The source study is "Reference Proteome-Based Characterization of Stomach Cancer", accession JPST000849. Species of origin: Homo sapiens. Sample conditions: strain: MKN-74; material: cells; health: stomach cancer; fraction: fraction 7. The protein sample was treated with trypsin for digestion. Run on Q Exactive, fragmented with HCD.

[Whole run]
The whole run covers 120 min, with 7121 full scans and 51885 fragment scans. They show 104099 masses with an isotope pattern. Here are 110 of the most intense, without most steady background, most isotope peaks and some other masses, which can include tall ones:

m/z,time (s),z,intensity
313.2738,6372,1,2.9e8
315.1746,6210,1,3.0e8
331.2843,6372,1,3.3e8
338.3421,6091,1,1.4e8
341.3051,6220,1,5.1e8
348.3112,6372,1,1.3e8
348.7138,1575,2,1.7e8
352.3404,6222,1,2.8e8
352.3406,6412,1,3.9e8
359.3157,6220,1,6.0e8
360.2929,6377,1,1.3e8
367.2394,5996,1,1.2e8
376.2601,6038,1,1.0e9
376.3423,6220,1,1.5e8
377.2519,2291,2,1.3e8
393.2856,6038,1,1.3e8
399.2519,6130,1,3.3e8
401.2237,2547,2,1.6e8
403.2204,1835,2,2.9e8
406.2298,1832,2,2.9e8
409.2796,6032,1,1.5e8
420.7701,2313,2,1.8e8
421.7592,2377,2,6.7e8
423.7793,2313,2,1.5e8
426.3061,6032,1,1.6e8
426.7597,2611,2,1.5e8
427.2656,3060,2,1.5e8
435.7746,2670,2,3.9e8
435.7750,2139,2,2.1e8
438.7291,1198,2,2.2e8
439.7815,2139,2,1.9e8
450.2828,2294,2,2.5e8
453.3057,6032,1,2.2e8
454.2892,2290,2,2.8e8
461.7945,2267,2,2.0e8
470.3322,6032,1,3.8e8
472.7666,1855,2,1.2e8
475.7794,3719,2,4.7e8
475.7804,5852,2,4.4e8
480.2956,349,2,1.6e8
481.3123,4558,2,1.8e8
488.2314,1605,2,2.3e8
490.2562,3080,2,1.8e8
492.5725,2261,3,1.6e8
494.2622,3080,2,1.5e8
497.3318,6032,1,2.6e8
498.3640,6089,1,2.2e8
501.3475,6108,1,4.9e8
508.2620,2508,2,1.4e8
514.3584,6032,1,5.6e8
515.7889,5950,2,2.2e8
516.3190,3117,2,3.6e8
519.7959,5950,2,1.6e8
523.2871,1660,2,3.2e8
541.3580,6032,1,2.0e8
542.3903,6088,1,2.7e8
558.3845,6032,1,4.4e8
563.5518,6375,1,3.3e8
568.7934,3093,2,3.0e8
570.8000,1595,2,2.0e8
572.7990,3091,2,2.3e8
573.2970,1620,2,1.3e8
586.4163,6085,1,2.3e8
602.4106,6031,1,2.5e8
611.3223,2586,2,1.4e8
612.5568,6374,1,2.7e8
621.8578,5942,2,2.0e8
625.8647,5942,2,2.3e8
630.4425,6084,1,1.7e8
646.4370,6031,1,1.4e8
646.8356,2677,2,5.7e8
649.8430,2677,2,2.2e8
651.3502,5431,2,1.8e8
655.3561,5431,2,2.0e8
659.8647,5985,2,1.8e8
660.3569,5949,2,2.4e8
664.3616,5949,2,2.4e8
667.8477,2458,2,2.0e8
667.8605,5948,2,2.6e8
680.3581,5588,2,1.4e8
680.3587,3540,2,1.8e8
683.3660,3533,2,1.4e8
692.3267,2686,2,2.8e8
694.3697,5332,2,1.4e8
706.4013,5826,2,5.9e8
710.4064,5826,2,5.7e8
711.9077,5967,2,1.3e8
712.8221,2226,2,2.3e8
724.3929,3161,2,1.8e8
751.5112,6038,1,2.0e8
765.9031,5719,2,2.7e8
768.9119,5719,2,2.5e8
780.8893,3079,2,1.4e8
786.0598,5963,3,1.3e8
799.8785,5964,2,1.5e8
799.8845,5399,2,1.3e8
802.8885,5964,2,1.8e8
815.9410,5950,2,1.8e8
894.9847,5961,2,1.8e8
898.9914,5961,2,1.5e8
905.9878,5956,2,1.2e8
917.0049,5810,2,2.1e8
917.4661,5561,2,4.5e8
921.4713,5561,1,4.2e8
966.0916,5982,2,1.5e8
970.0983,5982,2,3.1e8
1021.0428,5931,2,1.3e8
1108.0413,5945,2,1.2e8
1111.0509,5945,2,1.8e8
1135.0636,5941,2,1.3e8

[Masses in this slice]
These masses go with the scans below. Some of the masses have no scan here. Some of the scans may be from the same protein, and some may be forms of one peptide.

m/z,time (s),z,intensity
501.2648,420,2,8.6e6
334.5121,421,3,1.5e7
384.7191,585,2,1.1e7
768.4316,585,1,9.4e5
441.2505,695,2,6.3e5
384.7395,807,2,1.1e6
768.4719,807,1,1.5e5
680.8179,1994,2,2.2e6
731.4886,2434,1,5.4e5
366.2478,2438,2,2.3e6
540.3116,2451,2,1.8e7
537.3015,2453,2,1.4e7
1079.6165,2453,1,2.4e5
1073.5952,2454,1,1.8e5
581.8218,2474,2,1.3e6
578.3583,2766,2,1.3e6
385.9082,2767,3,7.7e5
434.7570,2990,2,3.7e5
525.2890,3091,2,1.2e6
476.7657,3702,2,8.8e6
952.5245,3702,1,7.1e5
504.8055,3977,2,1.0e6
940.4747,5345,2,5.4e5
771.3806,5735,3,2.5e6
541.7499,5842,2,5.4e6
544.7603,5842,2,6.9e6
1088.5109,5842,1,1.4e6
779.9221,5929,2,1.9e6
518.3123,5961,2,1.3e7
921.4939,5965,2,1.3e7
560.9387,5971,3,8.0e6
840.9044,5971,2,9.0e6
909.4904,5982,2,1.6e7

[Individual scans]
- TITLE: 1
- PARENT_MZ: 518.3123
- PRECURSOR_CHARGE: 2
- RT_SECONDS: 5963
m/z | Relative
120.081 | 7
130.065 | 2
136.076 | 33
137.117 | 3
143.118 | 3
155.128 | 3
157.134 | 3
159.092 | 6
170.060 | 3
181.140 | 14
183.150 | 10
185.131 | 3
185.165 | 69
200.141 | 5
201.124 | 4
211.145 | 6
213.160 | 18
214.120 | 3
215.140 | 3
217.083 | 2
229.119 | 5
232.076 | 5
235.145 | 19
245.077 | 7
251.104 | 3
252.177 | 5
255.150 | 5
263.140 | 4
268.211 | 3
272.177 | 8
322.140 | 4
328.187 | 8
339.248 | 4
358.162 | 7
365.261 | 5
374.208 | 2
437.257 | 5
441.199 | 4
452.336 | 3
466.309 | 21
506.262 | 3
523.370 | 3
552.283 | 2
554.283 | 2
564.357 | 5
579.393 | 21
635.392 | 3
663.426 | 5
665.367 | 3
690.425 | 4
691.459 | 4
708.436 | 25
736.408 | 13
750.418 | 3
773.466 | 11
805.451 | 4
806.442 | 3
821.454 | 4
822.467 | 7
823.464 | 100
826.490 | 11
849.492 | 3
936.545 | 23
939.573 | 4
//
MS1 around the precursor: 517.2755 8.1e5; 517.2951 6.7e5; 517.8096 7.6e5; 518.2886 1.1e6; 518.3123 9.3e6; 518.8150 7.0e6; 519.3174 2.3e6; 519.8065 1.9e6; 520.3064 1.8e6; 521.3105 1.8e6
ID: VLDELTLAR[+6.0201] (secure)
Protein: Keratin, type I cytoskeletal 19 (KRT19, P08727) (or a close relative)
Labelled peaks:
181.140 → y1
252.177 → y2
365.261 → y3
466.309 → y4
579.393 → y5
708.436 → y6
823.464 → y7
936.545 → y8
213.160 → b2
328.187 → b3
690.425 → y6-H2O
805.451 → y7-H2O
806.442 → y7-NH3
185.165 → a2
157.134 → internal-LA-CO
185.131 → internal-LA
201.124 → internal-LD-CO
215.140 → internal-LT
217.083 → internal-DE-CO
229.119 → internal-LD
245.077 → internal-DE
358.162 → internal-LDE

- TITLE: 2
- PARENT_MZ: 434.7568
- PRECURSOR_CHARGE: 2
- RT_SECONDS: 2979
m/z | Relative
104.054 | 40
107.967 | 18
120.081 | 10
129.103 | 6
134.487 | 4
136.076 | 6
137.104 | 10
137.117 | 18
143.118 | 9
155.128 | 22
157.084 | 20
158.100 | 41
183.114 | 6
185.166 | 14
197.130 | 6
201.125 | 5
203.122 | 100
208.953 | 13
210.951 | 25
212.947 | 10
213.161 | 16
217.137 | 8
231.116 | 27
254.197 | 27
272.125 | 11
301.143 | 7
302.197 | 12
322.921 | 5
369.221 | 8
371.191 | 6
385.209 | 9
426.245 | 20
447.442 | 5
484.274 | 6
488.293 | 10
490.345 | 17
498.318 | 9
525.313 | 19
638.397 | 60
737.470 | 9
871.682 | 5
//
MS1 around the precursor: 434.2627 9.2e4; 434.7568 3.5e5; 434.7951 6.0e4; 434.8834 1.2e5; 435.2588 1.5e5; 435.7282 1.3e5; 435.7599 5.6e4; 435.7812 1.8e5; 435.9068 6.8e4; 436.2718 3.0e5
ID: MVLVGDVK[+8.0142] (secure)
Protein: Ribose-phosphate pyrophosphokinase 2 (PRPS2, P11908) (or a close relative)
Labelled peaks:
155.128 → y1
254.197 → y2
369.221 → y3
426.245 → y4
525.313 → y5
638.397 → y6
737.470 → y7
231.116 → b2
137.117 → y1-H2O
203.122 → a2
185.166 → internal-VL-CO
213.161 → internal-VL
272.125 → internal-VGD
371.191 → internal-VGDV
385.209 → internal-LVGD
104.054 → M immonium

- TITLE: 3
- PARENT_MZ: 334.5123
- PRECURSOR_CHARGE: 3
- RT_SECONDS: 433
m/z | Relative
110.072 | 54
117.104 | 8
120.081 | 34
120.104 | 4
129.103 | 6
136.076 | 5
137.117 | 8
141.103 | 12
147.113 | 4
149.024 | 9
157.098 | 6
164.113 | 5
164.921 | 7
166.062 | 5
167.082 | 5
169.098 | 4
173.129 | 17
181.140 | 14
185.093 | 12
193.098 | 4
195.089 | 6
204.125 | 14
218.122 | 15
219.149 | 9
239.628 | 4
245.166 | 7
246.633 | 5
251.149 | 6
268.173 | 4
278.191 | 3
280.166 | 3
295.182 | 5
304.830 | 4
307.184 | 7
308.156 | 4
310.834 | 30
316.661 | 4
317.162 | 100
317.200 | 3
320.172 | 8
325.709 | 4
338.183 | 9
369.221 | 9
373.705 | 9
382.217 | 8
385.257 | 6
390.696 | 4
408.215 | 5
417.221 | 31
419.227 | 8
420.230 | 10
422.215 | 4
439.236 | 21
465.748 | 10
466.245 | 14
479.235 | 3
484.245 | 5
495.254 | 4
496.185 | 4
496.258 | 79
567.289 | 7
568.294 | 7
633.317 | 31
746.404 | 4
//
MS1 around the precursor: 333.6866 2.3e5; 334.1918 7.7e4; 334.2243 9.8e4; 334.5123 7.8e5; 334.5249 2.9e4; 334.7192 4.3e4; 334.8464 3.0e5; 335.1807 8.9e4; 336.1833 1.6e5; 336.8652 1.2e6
ID: APSIHGGSGGR[+6.0201] (secure)
Protein: Keratin, type I cytoskeletal 19 (KRT19, P08727) (or a close relative)
Labelled peaks:
181.140 → y1
295.182 → y3
382.217 → y4
439.236 → y5
496.258 → y6
633.317 → y7
317.162 → y7++
746.404 → y8
373.705 → y8++
417.221 → y9++
465.748 → y10++
310.834 → y10+++
169.098 → b2
164.113 → y1-NH3
422.215 → y5-NH3
479.235 → y6-NH3
239.628 → y6-H2O++
308.156 → y7-H2O++
408.215 → y9-H2O++
141.103 → a2
157.098 → internal-PS-CO
167.082 → internal-PS-H2O
185.093 → internal-PS
195.089 → internal-HG
251.149 → internal-IH
320.172 → internal-SIH-H2O
338.183 → internal-SIH
110.072 → H immonium

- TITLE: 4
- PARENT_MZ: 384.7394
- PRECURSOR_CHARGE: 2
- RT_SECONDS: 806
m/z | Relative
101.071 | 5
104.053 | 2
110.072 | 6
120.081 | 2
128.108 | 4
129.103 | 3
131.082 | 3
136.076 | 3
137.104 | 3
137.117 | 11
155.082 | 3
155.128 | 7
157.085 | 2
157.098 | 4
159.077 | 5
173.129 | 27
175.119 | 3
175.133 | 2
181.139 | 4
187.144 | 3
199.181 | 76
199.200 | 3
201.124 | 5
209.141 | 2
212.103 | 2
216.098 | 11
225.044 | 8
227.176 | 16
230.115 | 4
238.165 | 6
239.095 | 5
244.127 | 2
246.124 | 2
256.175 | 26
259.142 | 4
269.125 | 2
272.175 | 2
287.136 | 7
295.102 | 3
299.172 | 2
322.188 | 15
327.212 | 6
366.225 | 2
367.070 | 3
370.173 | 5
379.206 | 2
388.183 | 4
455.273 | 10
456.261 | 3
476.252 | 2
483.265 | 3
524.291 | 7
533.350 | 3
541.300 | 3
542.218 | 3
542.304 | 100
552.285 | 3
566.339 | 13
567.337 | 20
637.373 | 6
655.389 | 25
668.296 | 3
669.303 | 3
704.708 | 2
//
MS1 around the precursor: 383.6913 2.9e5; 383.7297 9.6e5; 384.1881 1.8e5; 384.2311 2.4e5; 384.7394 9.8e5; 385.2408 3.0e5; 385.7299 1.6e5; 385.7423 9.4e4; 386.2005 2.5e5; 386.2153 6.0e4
ID: LLSAGATK[+8.0142] (secure)
Protein: Ribose-phosphate pyrophosphokinase 2 (PRPS2, P11908)
Labelled peaks:
155.128 → y1
256.175 → y2
327.212 → y3
455.273 → y5
542.304 → y6
655.389 → y7
227.176 → b2
137.117 → y1-H2O
238.165 → y2-H2O
366.225 → y4-H2O
524.291 → y6-H2O
637.373 → y7-H2O
199.181 → a2
131.082 → internal-SA-CO
159.077 → internal-SA
173.129 → internal-LS-CO
201.124 → internal-LS
212.103 → internal-GAT-H2O
216.098 → internal-SAG
230.115 → internal-GAT
287.136 → internal-SAGA

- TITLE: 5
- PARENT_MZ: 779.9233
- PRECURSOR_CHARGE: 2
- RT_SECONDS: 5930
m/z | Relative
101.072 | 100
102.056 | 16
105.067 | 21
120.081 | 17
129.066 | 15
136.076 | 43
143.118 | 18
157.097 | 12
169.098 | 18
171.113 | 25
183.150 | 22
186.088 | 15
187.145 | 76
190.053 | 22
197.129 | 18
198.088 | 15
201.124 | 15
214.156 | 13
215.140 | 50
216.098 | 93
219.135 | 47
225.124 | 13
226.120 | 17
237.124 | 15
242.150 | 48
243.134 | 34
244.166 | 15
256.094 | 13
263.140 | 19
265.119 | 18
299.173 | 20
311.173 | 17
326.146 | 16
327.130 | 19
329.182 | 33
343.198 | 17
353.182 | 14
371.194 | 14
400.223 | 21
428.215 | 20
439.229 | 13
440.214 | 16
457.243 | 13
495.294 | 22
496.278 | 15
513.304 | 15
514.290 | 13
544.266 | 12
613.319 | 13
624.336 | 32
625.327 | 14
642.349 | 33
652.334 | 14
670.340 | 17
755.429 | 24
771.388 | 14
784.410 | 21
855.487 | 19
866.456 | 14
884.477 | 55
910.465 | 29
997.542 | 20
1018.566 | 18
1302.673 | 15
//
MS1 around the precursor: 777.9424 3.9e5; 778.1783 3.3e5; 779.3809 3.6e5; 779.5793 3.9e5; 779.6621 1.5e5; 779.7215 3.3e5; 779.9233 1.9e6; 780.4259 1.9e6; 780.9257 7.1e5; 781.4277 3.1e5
ID: TLQGLEIELQSQLS (favoured); or TIQGLEIELQSQLS (outside chance)
I/L variants: identical fragment masses.
Protein: Keratin, type I cytoskeletal 19 (KRT19, P08727) (or a close relative)
Labelled peaks (top candidate):
219.135 → y2
215.140 → b2
343.198 → b3
400.223 → b4
513.304 → b5
642.349 → b6
755.429 → b7
884.477 → b8
201.124 → y2-H2O
329.182 → y3-H2O
544.266 → y5-H2O
197.129 → b2-H2O
495.294 → b5-H2O
496.278 → b5-NH3
624.336 → b6-H2O
625.327 → b6-NH3
866.456 → b8-H2O
187.145 → a2
299.173 → internal-LQG
353.182 → internal-ELQ-H2O
371.194 → internal-ELQ
428.215 → internal-QGLE
457.243 → internal-LQSQ
101.072 → Q immonium
102.056 → E immonium

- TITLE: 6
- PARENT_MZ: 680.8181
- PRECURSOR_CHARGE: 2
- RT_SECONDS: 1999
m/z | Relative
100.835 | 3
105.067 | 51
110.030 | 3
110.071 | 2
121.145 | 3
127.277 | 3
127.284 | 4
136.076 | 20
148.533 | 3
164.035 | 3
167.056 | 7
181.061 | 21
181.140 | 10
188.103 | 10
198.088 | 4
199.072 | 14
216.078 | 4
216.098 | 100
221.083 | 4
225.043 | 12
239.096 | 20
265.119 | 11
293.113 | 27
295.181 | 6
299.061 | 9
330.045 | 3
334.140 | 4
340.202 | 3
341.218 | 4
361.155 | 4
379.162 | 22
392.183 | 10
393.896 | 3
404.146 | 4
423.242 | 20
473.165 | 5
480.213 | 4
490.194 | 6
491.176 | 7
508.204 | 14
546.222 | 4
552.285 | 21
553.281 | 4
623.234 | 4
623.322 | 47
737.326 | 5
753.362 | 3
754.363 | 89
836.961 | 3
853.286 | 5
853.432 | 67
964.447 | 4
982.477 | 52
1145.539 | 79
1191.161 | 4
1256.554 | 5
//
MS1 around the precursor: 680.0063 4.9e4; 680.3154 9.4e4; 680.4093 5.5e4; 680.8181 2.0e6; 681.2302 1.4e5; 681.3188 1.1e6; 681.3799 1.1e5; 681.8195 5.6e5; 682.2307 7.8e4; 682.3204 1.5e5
ID: SQYEVMAEQNR[+6.0201] (secure)
Protein: Keratin, type I cytoskeletal 19 (KRT19, P08727) (or a close relative)
Labelled peaks:
181.140 → y1
295.181 → y2
423.242 → y3
552.285 → y4
623.322 → y5
754.363 → y6
853.432 → y7
982.477 → y8
1145.539 → y9
216.098 → b2
379.162 → b3
508.204 → b4
198.088 → b2-H2O
199.072 → b2-NH3
361.155 → b3-H2O
490.194 → b4-H2O
491.176 → b4-NH3
188.103 → a2
480.213 → a4
265.119 → internal-YE-CO
293.113 → internal-YE
392.183 → internal-YEV
136.076 → Y immonium

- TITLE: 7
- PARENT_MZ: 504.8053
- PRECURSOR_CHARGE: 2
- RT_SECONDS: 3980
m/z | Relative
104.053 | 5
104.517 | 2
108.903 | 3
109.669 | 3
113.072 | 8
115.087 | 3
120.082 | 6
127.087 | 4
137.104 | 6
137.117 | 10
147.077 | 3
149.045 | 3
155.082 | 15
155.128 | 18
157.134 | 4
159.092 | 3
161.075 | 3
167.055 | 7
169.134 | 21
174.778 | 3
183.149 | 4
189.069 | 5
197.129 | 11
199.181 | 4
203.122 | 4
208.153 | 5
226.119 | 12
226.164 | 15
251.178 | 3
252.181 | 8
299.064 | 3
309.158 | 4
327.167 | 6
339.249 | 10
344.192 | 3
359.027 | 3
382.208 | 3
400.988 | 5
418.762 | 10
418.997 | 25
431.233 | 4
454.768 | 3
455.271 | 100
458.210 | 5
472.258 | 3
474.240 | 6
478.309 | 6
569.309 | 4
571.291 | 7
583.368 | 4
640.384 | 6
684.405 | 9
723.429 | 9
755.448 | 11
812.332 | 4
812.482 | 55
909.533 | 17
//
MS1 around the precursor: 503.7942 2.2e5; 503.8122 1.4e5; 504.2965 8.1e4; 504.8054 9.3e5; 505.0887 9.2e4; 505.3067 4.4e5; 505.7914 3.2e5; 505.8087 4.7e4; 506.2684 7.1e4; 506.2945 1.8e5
ID: VPGATMLLAK[+8.0142] (secure)
Protein: Methylmalonate-semialdehyde/malonate-semialdehyde dehydrogenase [acylating], mitochondrial (ALDH6A1, Q02252)
Labelled peaks:
155.128 → y1
226.164 → y2
339.249 → y3
583.368 → y5
812.482 → y8
909.533 → y9
455.271 → y9++
197.129 → b2
137.117 → y1-H2O
208.153 → y2-H2O
169.134 → a2
127.087 → internal-PG-CO
155.082 → internal-PG
226.119 → internal-PGA
327.167 → internal-PGAT
458.210 → internal-PGATM
571.291 → internal-PGATML
104.053 → M immonium

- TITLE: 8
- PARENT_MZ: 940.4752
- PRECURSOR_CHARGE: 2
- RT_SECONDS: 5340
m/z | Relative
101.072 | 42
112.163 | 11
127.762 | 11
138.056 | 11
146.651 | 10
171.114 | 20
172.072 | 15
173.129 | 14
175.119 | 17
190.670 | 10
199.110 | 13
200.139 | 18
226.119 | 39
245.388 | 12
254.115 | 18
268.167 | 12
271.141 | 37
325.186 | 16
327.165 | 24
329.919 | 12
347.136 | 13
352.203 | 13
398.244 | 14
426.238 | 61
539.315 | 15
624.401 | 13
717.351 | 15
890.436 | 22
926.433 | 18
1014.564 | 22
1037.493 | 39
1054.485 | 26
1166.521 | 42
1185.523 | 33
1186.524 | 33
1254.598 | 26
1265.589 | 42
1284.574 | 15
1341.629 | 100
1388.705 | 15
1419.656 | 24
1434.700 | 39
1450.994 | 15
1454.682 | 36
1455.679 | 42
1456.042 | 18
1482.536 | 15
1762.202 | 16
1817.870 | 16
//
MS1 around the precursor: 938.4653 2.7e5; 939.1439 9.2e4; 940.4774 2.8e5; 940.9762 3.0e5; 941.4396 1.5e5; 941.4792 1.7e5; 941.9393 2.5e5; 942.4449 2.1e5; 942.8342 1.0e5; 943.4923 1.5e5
ID: TPQVIGVMQSQNSSAGNR[+6.0201] (probable)
Protein: Cleavage and polyadenylation specificity factor subunit 4 (CPSF4, O95639)
Labelled peaks:
352.203 → y3
926.433 → y9
1054.485 → y10
1185.523 → y11
1284.574 → y12
1341.629 → y13
1454.682 → y14
199.110 → b2
327.165 → b3
426.238 → b4
539.315 → b5
171.114 → a2
325.186 → internal-PQV
347.136 → internal-MQS
101.072 → Q immonium
1186.524 → y11 M+1
1455.679 → y14 M+1

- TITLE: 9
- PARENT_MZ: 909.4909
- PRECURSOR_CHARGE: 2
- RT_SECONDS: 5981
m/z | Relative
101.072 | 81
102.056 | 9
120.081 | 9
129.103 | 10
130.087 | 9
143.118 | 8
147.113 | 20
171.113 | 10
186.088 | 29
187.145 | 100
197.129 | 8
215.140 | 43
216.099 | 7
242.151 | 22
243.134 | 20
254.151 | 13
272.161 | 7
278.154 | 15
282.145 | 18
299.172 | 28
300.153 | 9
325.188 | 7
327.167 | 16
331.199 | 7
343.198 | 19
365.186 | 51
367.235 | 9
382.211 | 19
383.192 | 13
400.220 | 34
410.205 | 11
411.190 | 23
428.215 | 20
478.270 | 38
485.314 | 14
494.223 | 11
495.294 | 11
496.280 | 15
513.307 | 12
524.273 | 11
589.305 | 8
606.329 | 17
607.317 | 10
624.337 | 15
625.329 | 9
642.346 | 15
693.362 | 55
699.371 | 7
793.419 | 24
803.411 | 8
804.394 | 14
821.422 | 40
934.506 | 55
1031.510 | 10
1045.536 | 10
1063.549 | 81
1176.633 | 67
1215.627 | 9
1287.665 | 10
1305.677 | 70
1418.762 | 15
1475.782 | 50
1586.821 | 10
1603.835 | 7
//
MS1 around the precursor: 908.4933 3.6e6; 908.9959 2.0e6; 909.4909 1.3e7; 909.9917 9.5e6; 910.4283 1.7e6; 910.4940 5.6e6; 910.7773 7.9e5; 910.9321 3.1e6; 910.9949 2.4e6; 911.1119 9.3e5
ID: TLQGLEIELQSQLSMK (favoured); or TIQGLEIELQSQLSMK (outside chance)
I/L variants: identical fragment masses.
Protein: Keratin, type I cytoskeletal 19 (KRT19, P08727) (or a close relative)
Labelled peaks (top candidate):
147.113 → y1
278.154 → y2
365.186 → y3
478.270 → y4
606.329 → y5
693.362 → y6
821.422 → y7
934.506 → y8
1063.549 → y9
1176.633 → y10
1305.677 → y11
1418.762 → y12
1475.782 → y13
1603.835 → y14
215.140 → b2
343.198 → b3
400.220 → b4
513.307 → b5
642.346 → b6
129.103 → y1-H2O
130.087 → y1-NH3
589.305 → y5-NH3
803.411 → y7-H2O
804.394 → y7-NH3
1045.536 → y9-H2O
1287.665 → y11-H2O
1586.821 → y14-NH3
793.419 → y14-H2O++
197.129 → b2-H2O
325.188 → b3-H2O
382.211 → b4-H2O
383.192 → b4-NH3
495.294 → b5-H2O
496.280 → b5-NH3
624.337 → b6-H2O
187.145 → a2
143.118 → internal-GL-CO
171.113 → internal-GL
186.088 → internal-QG
216.099 → internal-QS
242.151 → internal-LQ
243.134 → internal-LE
299.172 → internal-LQG
428.215 → internal-QGLE
101.072 → Q immonium
102.056 → E immonium

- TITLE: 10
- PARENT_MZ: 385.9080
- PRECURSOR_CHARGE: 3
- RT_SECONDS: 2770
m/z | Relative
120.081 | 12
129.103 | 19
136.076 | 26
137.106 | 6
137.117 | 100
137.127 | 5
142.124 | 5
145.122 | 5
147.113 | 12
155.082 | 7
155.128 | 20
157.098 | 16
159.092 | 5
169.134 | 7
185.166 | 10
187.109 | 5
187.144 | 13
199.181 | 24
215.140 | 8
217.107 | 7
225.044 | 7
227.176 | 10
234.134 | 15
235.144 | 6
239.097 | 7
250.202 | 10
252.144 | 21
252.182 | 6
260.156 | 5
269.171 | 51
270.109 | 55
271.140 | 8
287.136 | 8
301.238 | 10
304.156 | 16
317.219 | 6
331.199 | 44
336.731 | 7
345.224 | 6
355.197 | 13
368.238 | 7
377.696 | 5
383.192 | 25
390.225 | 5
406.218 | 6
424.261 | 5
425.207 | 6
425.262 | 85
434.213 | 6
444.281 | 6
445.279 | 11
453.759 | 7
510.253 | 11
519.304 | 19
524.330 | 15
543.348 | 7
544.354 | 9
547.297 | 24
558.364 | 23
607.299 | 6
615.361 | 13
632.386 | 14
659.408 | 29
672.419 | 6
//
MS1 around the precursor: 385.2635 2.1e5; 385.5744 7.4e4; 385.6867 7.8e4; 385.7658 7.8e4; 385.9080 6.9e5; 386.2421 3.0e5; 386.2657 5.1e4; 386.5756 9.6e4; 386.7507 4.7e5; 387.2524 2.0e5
ID: LK[+8.0142]PGDLVGVNK[+8.0142] (secure)
Protein: 26S proteasome regulatory subunit 6A (PSMC3, P17980)
Labelled peaks:
155.128 → y1
269.171 → y2
368.238 → y3
425.262 → y4
524.330 → y5
453.759 → y9++
250.202 → b2
519.304 → b5
260.156 → b5++
632.386 → b6
444.281 → b9++
137.117 → y1-H2O
252.144 → y2-NH3
615.361 → b6-NH3
270.109 → internal-PGD
271.140 → internal-GVN
383.192 → internal-PGDL
406.218 → internal-K[+8.0142]PGD

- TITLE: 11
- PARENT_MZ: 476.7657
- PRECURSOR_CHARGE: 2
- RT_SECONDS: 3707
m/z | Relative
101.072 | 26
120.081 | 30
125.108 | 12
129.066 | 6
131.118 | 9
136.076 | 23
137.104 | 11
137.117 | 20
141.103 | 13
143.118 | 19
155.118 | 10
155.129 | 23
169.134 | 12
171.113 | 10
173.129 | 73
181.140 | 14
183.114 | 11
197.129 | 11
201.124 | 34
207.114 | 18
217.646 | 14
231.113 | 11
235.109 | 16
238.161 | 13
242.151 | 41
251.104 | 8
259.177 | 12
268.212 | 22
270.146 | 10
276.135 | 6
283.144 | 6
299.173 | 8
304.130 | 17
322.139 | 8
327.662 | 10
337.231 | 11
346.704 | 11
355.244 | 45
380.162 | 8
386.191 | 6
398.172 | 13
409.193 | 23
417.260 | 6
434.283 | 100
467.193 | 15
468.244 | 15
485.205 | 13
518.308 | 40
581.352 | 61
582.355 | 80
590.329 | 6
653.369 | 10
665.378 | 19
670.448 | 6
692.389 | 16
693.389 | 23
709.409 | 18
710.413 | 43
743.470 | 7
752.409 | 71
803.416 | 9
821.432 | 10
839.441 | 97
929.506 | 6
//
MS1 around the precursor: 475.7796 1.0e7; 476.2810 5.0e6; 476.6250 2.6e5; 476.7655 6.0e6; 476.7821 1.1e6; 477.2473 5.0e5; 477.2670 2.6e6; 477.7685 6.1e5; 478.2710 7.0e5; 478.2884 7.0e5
ID: LSSFYSLK[+8.0142] (secure)
Protein: Serpin B5 (SERPINB5, P36952)
Labelled peaks:
155.129 → y1
268.212 → y2
355.244 → y3
518.308 → y4
665.378 → y5
752.409 → y6
839.441 → y7
201.124 → b2
137.117 → y1-H2O
337.231 → y3-H2O
821.432 → y7-H2O
183.114 → b2-H2O
270.146 → b3-H2O
173.129 → a2
304.130 → internal-SSF-H2O
322.139 → internal-SSF
380.162 → internal-SFY-H2O
398.172 → internal-SFY
485.205 → internal-SSFY
120.081 → F immonium
136.076 → Y immonium

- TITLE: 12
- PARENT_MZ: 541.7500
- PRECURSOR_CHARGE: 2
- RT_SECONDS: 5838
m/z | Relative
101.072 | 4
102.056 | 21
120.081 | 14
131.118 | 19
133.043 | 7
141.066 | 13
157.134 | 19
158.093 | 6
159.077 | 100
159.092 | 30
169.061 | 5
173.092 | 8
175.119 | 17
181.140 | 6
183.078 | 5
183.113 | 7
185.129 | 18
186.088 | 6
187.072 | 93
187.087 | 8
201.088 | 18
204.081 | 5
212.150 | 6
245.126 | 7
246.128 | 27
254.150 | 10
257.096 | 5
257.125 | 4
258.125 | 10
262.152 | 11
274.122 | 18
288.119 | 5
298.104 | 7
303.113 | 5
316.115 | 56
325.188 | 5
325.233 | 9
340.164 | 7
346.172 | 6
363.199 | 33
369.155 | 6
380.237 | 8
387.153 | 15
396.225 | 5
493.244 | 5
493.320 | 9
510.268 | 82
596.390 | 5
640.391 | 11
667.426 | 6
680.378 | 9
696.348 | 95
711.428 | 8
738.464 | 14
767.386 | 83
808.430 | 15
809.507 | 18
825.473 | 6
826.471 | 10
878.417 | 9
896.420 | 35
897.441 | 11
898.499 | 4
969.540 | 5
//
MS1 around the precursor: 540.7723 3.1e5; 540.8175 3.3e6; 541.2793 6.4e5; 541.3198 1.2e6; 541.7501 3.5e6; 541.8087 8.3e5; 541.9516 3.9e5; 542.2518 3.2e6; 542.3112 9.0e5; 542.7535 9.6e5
ID: DAEAWFTSR (secure)
Protein: Keratin, type I cytoskeletal 19 (KRT19, P08727) (or a close relative)
Labelled peaks:
175.119 → y1
262.152 → y2
363.199 → y3
510.268 → y4
696.348 → y5
767.386 → y6
896.420 → y7
187.072 → b2
316.115 → b3
387.153 → b4
158.093 → y1-NH3
245.126 → y2-NH3
346.172 → y3-NH3
493.244 → y4-NH3
340.164 → y5-NH3++
878.417 → y7-H2O
169.061 → b2-H2O
298.104 → b3-H2O
159.077 → a2
288.119 → a3
173.092 → internal-AE-CO
183.078 → internal-AE-H2O
201.088 → internal-AE
258.125 → internal-AW
102.056 → E immonium
120.081 → F immonium
159.092 → W immonium

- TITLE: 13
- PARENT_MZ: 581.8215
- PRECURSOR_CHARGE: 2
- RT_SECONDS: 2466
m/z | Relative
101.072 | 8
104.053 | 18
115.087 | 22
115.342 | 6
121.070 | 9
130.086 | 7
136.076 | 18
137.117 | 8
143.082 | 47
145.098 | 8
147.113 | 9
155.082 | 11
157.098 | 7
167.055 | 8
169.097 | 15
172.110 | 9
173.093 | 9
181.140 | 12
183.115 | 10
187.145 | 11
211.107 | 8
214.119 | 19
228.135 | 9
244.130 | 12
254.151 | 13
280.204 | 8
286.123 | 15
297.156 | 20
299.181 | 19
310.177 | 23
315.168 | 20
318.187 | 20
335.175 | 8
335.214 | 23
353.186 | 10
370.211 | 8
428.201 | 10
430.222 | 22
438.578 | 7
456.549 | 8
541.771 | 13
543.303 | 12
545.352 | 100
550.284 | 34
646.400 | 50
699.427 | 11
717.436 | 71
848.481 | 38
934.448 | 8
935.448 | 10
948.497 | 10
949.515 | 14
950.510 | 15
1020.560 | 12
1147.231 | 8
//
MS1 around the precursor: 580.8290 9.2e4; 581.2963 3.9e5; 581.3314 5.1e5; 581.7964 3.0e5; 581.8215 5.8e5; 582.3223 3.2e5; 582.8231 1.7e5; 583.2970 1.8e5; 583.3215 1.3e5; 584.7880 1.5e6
ID: AAATMATPLPGR[+6.0201] (secure)
Protein: Lamin-B2 (LMNB2, Q03252)
Labelled peaks:
181.140 → y1
335.214 → y3
545.352 → y5
646.400 → y6
717.436 → y7
848.481 → y8
949.515 → y9
1020.560 → y10
143.082 → b2
214.119 → b3
315.168 → b4
318.187 → y3-NH3
699.427 → y7-H2O
297.156 → b4-H2O
428.201 → b5-H2O
115.087 → a2
145.098 → internal-AT-CO
155.082 → internal-PG
173.093 → internal-AT
244.130 → internal-AAT
104.053 → M immonium
950.510 → y9 M+1

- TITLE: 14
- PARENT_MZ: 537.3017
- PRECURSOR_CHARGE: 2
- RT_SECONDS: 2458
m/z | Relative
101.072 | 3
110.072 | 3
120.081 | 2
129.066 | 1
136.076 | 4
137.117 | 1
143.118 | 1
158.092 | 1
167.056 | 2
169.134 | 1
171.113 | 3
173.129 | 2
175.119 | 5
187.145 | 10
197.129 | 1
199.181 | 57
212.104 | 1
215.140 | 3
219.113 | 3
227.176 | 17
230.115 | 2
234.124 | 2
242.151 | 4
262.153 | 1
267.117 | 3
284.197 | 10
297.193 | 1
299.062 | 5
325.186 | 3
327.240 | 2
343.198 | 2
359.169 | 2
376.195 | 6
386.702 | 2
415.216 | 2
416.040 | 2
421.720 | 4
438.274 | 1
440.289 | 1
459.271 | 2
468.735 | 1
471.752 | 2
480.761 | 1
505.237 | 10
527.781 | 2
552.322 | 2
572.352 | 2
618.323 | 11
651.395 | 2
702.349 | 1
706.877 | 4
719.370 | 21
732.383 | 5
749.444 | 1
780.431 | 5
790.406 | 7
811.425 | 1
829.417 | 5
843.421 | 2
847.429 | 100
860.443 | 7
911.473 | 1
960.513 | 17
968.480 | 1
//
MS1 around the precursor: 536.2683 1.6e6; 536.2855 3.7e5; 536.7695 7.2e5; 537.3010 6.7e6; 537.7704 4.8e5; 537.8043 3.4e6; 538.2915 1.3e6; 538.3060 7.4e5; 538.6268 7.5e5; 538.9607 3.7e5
ID: ILGATIENSR (secure)
Protein: Keratin, type I cytoskeletal 19 (KRT19, P08727) (or a close relative)
Labelled peaks:
175.119 → y1
262.153 → y2
376.195 → y3
505.237 → y4
618.323 → y5
719.370 → y6
790.406 → y7
847.429 → y8
960.513 → y9
480.761 → y9++
227.176 → b2
284.197 → b3
158.092 → y1-NH3
359.169 → y3-NH3
702.349 → y6-NH3
386.702 → y7-H2O++
829.417 → y8-H2O
415.216 → y8-H2O++
471.752 → y9-H2O++
438.274 → b5-H2O
199.181 → a2
101.072 → internal-GA-CO
129.066 → internal-GA
143.118 → internal-LG-CO
171.113 → internal-LG
187.145 → internal-TI-CO
197.129 → internal-TI-H2O
212.104 → internal-GAT-H2O
215.140 → internal-TI
230.115 → internal-GAT
242.151 → internal-LGA
343.198 → internal-LGAT

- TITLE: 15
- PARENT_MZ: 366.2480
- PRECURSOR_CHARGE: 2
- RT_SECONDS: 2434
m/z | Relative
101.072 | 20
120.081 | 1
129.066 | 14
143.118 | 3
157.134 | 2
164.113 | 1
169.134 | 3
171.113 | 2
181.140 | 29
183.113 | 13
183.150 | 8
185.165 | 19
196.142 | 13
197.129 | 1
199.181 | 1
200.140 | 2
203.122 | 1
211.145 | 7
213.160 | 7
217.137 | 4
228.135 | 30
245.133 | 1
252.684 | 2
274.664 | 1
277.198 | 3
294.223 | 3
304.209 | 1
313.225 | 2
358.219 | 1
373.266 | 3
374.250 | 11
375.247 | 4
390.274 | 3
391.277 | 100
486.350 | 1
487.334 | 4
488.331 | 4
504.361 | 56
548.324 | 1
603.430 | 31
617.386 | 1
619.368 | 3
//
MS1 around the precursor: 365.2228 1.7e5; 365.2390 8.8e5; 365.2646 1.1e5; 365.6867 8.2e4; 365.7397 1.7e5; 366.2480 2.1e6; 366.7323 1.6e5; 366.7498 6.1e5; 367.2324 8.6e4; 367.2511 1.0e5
ID: GAVLPIR[+6.0201] (secure)
Protein: S-adenosylmethionine synthase isoform type-2 (MAT2A, P31153)
Labelled peaks:
181.140 → y1
294.223 → y2
391.277 → y3
504.361 → y4
252.684 → y4++
603.430 → y5
129.066 → b2
228.135 → b3
164.113 → y1-NH3
277.198 → y2-NH3
373.266 → y3-H2O
374.250 → y3-NH3
486.350 → y4-H2O
487.334 → y4-NH3
101.072 → a2
200.140 → a3
143.118 → internal-AV-CO
171.113 → internal-AV
183.150 → internal-LP-CO
185.165 → internal-VL-CO
211.145 → internal-LP
213.160 → internal-VL

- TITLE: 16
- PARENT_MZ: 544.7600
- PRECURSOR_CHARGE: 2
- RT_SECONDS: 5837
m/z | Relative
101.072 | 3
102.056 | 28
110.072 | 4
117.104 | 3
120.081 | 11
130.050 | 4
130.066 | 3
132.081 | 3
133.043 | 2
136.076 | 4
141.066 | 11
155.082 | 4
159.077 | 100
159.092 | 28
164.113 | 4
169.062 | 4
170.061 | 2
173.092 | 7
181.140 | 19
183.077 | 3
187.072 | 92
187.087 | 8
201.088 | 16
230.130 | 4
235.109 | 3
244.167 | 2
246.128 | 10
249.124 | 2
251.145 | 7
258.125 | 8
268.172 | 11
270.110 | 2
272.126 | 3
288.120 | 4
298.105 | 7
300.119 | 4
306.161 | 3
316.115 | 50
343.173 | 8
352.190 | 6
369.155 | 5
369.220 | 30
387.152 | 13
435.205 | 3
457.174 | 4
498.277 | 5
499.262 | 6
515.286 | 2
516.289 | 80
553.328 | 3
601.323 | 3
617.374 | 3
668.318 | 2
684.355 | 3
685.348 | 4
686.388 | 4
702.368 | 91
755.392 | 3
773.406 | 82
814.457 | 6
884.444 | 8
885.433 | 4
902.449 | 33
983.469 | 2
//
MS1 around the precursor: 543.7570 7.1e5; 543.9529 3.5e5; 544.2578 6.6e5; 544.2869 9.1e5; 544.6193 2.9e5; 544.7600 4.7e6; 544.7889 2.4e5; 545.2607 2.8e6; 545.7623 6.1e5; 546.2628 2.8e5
Compared with scan 12, the neutral mass is about 6.02 Da heavier. The peaks in common include that scan's b2, b3 and b4. Moved by the same mass: that scan's y1 to 181.140, y2 to 268.172, y3 to 369.220, y4 to 516.289, y5 to 702.368.
ID: DAEAWFTSR[+6.0201] (secure)
Protein: Keratin, type I cytoskeletal 19 (KRT19, P08727) (or a close relative)
Labelled peaks:
181.140 → y1
268.172 → y2
369.220 → y3
516.289 → y4
702.368 → y5
773.406 → y6
902.449 → y7
187.072 → b2
316.115 → b3
387.152 → b4
164.113 → y1-NH3
251.145 → y2-NH3
352.190 → y3-NH3
498.277 → y4-H2O
499.262 → y4-NH3
684.355 → y5-H2O
685.348 → y5-NH3
343.173 → y5-NH3++
755.392 → y6-H2O
884.444 → y7-H2O
169.062 → b2-H2O
298.105 → b3-H2O
159.077 → a2
288.120 → a3
173.092 → internal-AE-CO
183.077 → internal-AE-H2O
201.088 → internal-AE
230.130 → internal-AW-CO
249.124 → internal-FT
258.125 → internal-AW
272.126 → internal-AEA
435.205 → internal-WFT
102.056 → E immonium
120.081 → F immonium
159.092 → W immonium

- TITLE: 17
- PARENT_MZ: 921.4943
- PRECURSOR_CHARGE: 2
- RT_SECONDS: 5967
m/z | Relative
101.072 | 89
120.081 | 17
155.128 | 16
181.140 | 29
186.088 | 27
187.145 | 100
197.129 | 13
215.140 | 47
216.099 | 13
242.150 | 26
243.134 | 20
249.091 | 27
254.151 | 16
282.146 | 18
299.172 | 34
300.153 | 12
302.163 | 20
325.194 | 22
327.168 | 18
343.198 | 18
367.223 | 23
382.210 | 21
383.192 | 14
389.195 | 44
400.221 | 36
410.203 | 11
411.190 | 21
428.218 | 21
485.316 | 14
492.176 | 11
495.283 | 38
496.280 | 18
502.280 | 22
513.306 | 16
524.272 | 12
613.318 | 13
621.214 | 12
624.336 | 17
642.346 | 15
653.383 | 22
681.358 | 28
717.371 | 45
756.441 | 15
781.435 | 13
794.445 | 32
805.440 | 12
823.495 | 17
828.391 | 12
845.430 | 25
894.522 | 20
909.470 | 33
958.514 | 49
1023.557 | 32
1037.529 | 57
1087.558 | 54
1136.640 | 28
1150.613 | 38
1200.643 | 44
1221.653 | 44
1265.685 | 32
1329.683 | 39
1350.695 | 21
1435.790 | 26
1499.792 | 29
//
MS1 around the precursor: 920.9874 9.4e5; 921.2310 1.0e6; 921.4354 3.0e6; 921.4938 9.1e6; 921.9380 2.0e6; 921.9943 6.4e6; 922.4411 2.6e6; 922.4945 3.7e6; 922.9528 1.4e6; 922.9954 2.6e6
ID: TLQGLEIELQSQLSM[+15.9949]K[+8.0142] (favoured); or TIQGLEIELQSQLSM[+15.9949]K[+8.0142] (outside chance)
I/L variants: identical fragment masses.
Protein: Keratin, type I cytoskeletal 19 (KRT19, P08727) (or a close relative)
Labelled peaks (top candidate):
155.128 → y1
302.163 → y2
389.195 → y3
502.280 → y4
717.371 → y6
845.430 → y7
958.514 → y8
1087.558 → y9
1200.643 → y10
1329.683 → y11
1499.792 → y13
215.140 → b2
343.198 → b3
400.221 → b4
513.306 → b5
642.346 → b6
613.318 → y5-NH3
781.435 → y7-CH4SO
894.522 → y8-CH4SO
1023.557 → y9-CH4SO
1136.640 → y10-CH4SO
1265.685 → y11-CH4SO
197.129 → b2-H2O
382.210 → b4-H2O
383.192 → b4-NH3
496.280 → b5-NH3
624.336 → b6-H2O
1435.790 → b13-H2O
187.145 → a2
186.088 → internal-QG
216.099 → internal-QS
242.150 → internal-LQ
243.134 → internal-LE
299.172 → internal-LQG
428.218 → internal-QGLE
101.072 → Q immonium

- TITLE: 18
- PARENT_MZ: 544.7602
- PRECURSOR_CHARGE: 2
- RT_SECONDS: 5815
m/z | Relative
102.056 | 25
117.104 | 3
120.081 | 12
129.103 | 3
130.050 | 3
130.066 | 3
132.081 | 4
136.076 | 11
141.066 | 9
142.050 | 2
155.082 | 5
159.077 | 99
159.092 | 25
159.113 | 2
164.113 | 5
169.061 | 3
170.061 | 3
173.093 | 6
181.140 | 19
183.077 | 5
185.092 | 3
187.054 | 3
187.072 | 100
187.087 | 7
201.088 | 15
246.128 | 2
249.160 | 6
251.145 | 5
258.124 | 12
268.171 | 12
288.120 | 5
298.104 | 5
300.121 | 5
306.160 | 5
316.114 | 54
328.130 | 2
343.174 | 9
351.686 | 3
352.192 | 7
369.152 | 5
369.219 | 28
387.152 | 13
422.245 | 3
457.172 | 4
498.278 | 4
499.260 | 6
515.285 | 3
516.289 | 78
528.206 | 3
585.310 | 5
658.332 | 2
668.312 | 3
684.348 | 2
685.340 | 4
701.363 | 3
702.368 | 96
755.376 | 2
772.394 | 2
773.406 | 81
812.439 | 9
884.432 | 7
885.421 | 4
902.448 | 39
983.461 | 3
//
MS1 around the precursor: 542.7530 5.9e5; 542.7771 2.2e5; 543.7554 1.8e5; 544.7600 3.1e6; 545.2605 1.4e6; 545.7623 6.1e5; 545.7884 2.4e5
Same precursor as scan 16 and at about the same time. Recurring here: scan 16's b4, y1, y2, y3, y4, y5, y6 and y7.
ID: DAEAWFTSR[+6.0201] (secure)
Protein: Keratin, type I cytoskeletal 19 (KRT19, P08727) (or a close relative)
Labelled peaks:
181.140 → y1
268.171 → y2
369.219 → y3
516.289 → y4
702.368 → y5
351.686 → y5++
773.406 → y6
902.448 → y7
187.072 → b2
316.114 → b3
387.152 → b4
164.113 → y1-NH3
251.145 → y2-NH3
352.192 → y3-NH3
498.278 → y4-H2O
499.260 → y4-NH3
685.340 → y5-NH3
343.174 → y5-NH3++
884.432 → y7-H2O
885.421 → y7-NH3
169.061 → b2-H2O
298.104 → b3-H2O
159.077 → a2
288.120 → a3
173.093 → internal-AE-CO
183.077 → internal-AE-H2O
201.088 → internal-AE
258.124 → internal-AW
102.056 → E immonium
120.081 → F immonium
159.092 → W immonium

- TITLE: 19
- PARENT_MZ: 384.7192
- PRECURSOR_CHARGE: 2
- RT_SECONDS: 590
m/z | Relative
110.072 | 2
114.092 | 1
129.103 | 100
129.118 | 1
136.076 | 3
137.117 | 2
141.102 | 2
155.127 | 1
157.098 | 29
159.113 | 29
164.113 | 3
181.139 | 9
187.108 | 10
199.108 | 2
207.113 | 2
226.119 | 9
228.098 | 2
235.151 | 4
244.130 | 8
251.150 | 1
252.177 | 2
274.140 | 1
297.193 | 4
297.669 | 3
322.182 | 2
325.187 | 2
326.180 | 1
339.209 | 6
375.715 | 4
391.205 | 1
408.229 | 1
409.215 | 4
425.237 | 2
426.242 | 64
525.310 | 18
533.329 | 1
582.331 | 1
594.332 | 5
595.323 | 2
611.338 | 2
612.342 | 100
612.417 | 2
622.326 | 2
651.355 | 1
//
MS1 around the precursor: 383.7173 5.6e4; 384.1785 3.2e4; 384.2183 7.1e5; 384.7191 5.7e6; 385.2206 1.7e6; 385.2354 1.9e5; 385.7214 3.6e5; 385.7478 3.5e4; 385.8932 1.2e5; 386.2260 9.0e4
ID: GVSVSSAR[+6.0201] (secure)
Protein: Keratin, type I cytoskeletal 19 (KRT19, P08727) (or a close relative)
Labelled peaks:
181.139 → y1
252.177 → y2
339.209 → y3
426.242 → y4
525.310 → y5
612.342 → y6
157.098 → b2
244.130 → b3
164.113 → y1-NH3
235.151 → y2-NH3
322.182 → y3-NH3
408.229 → y4-H2O
409.215 → y4-NH3
594.332 → y6-H2O
297.669 → y6-H2O++
226.119 → b3-H2O
325.187 → b4-H2O
129.103 → a2
375.715 → prec-H2O++
159.113 → internal-VS-CO
187.108 → internal-VS
274.140 → internal-SVS

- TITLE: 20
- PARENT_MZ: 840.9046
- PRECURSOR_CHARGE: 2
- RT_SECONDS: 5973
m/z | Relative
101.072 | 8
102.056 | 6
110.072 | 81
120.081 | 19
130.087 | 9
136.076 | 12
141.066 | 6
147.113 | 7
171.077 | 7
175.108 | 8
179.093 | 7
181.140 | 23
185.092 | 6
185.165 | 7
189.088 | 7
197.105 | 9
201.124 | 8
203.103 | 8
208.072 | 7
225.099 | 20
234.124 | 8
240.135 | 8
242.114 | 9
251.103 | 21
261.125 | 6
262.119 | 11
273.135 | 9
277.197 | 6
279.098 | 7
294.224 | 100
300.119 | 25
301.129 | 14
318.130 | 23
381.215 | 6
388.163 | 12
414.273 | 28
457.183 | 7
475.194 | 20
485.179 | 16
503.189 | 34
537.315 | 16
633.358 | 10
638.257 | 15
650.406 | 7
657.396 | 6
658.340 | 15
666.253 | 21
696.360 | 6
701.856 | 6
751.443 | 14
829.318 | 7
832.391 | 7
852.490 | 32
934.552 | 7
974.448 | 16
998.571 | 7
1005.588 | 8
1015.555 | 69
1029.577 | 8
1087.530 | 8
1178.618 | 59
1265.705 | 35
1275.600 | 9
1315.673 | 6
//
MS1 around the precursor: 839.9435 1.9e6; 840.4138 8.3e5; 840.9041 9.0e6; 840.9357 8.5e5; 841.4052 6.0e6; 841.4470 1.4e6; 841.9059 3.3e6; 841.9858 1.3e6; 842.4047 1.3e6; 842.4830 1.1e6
ID: DYSHYYTTIQDLR[+6.0201] (secure)
Protein: Keratin, type I cytoskeletal 19 (KRT19, P08727) (or a close relative)
Labelled peaks:
181.140 → y1
294.224 → y2
537.315 → y4
751.443 → y6
852.490 → y7
1015.555 → y8
1178.618 → y9
1315.673 → y10
658.340 → y10++
701.856 → y11++
279.098 → b2
503.189 → b4
666.253 → b5
829.318 → b6
277.197 → y2-NH3
485.179 → b4-H2O
251.103 → a2
475.194 → a4
638.257 → a5
832.391 → prec-NH3++
175.108 → internal-TT-CO
185.092 → internal-TT-H2O
197.105 → internal-SH-CO
203.103 → internal-TT
225.099 → internal-SH
273.135 → internal-HY-CO
301.129 → internal-HY
388.163 → internal-YSH
101.072 → Q immonium
110.072 → H immonium
136.076 → Y immonium

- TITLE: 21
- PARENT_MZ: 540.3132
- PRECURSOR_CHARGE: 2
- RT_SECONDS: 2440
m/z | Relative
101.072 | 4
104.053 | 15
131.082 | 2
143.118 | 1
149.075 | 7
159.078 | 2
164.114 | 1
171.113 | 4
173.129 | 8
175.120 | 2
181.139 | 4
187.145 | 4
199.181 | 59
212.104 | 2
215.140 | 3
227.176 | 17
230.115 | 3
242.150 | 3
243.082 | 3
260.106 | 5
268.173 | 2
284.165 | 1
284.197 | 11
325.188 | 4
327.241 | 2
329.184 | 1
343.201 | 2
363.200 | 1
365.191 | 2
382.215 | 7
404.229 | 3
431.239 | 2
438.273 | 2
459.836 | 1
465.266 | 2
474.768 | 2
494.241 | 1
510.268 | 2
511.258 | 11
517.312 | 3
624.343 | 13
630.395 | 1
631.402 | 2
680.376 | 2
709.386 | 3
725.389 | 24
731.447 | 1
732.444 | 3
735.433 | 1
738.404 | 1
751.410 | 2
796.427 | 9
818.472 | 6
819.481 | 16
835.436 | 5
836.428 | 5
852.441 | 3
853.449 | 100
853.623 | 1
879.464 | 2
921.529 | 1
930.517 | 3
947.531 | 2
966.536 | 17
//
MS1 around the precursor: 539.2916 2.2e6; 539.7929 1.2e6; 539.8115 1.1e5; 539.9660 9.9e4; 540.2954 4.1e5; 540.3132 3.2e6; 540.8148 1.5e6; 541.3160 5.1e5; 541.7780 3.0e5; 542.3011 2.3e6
Against scan 14, this peptide measures about 6.02 Da heavier. Recurring here: that scan's b2 and b3. Shifted by that mass: scan 14's y1 to 181.139, y2 to 268.173, y3 to 382.215, y4 to 511.258, y5 to 624.343.
ID: ILGATIENSR[+6.0201] (secure)
Protein: Keratin, type I cytoskeletal 19 (KRT19, P08727) (or a close relative)
Labelled peaks:
181.139 → y1
268.173 → y2
382.215 → y3
511.258 → y4
624.343 → y5
725.389 → y6
363.200 → y6++
796.427 → y7
853.449 → y8
966.536 → y9
227.176 → b2
284.197 → b3
164.114 → y1-NH3
365.191 → y3-NH3
835.436 → y8-H2O
836.428 → y8-NH3
474.768 → y9-H2O++
438.273 → b5-H2O
199.181 → a2
143.118 → internal-LG-CO
171.113 → internal-LG
187.145 → internal-TI-CO
212.104 → internal-GAT-H2O
215.140 → internal-TI
230.115 → internal-GAT
242.150 → internal-LGA
343.201 → internal-LGAT

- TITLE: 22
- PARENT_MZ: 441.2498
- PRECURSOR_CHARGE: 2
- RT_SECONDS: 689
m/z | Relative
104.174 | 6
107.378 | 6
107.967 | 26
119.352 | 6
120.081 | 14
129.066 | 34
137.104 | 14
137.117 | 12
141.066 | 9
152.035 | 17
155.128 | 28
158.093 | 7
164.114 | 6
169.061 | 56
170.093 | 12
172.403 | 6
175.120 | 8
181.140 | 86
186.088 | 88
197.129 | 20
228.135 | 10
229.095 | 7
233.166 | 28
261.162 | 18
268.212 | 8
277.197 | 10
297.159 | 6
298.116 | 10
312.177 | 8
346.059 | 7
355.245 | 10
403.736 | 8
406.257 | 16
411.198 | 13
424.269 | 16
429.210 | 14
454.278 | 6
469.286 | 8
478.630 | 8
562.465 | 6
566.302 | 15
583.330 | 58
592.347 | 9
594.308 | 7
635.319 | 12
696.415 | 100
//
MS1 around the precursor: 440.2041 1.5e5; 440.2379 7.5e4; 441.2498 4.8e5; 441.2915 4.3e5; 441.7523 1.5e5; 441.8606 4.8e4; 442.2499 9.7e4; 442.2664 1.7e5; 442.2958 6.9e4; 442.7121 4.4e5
ID: GQINNSIK[+8.0142] (secure)
Protein: Serpin B5 (SERPINB5, P36952)
Labelled peaks:
155.128 → y1
268.212 → y2
355.245 → y3
469.286 → y4
583.330 → y5
696.415 → y6
186.088 → b2
137.117 → y1-H2O
566.302 → y5-NH3
403.736 → y7-H2O++
169.061 → b2-NH3
158.093 → a2
228.135 → internal-IN
229.095 → internal-NN
429.210 → internal-INNS

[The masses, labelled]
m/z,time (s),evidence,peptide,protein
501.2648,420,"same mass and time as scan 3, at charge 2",APSIHGGSGGR[+6.0201],KRT19 (or a close relative)
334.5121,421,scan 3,APSIHGGSGGR[+6.0201],KRT19 (or a close relative)
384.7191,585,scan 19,GVSVSSAR[+6.0201],KRT19 (or a close relative)
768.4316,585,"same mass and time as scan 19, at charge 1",GVSVSSAR[+6.0201],KRT19 (or a close relative)
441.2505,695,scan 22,GQINNSIK[+8.0142],SERPINB5
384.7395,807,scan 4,LLSAGATK[+8.0142],PRPS2
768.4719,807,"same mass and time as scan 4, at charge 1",LLSAGATK[+8.0142],PRPS2
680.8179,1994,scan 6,SQYEVMAEQNR[+6.0201],KRT19 (or a close relative)
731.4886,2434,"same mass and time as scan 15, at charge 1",GAVLPIR[+6.0201],MAT2A
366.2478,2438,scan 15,GAVLPIR[+6.0201],MAT2A
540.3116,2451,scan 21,ILGATIENSR[+6.0201],KRT19 (or a close relative)
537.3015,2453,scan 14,ILGATIENSR,KRT19 (or a close relative)
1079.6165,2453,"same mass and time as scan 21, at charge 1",ILGATIENSR[+6.0201],KRT19 (or a close relative)
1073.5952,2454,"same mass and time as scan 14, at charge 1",ILGATIENSR,KRT19 (or a close relative)
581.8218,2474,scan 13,AAATMATPLPGR[+6.0201],LMNB2
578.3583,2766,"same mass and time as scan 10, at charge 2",LK[+8.0142]PGDLVGVNK[+8.0142],PSMC3
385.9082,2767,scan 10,LK[+8.0142]PGDLVGVNK[+8.0142],PSMC3
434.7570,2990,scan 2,MVLVGDVK[+8.0142],PRPS2 (or a close relative)
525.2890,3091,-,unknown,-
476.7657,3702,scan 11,LSSFYSLK[+8.0142],SERPINB5
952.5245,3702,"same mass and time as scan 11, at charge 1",LSSFYSLK[+8.0142],SERPINB5
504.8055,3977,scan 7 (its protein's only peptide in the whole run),VPGATMLLAK[+8.0142],ALDH6A1 (rests on one peptide)
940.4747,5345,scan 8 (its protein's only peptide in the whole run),TPQVIGVMQSQNSSAGNR[+6.0201],CPSF4 (rests on one peptide)
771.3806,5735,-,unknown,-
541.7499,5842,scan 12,DAEAWFTSR,KRT19 (or a close relative)
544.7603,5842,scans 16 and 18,DAEAWFTSR[+6.0201],KRT19 (or a close relative)
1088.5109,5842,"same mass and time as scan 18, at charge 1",DAEAWFTSR[+6.0201],KRT19 (or a close relative)
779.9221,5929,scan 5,TLQGLEIELQSQLS (I or L uncertain),KRT19 (or a close relative)
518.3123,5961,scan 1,VLDELTLAR[+6.0201],KRT19 (or a close relative)
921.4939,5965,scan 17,TLQGLEIELQSQLSM[+15.9949]K[+8.0142] (I or L uncertain),KRT19 (or a close relative)
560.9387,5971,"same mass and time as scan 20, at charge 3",DYSHYYTTIQDLR[+6.0201],KRT19 (or a close relative)
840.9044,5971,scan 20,DYSHYYTTIQDLR[+6.0201],KRT19 (or a close relative)
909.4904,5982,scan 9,TLQGLEIELQSQLSMK (I or L uncertain),KRT19 (or a close relative)

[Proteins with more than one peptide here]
- Scans 1, 3, 5, 6, 9, 12, 14, 16, 17, 18, 19, 20 and 21: 9 peptides of Keratin, type I cytoskeletal 19 (KRT19, P08727). These scans cover residues 33-51, 126-138, 141-150, 189-197, 254-264, 266-274 and 302-317 of its 400 residues. 3 of the peptides could also come from a close relative.
- Scans 2 and 4: 2 peptides of Ribose-phosphate pyrophosphokinase 2 (PRPS2, P11908). These scans cover residues 205-212 and 236-243 of its 318 residues. 1 of the peptides could also come from a close relative.
- Scans 11 and 22: 2 peptides of Serpin B5 (SERPINB5, P36952). These scans cover residues 80-87 and 130-137 of its 375 residues.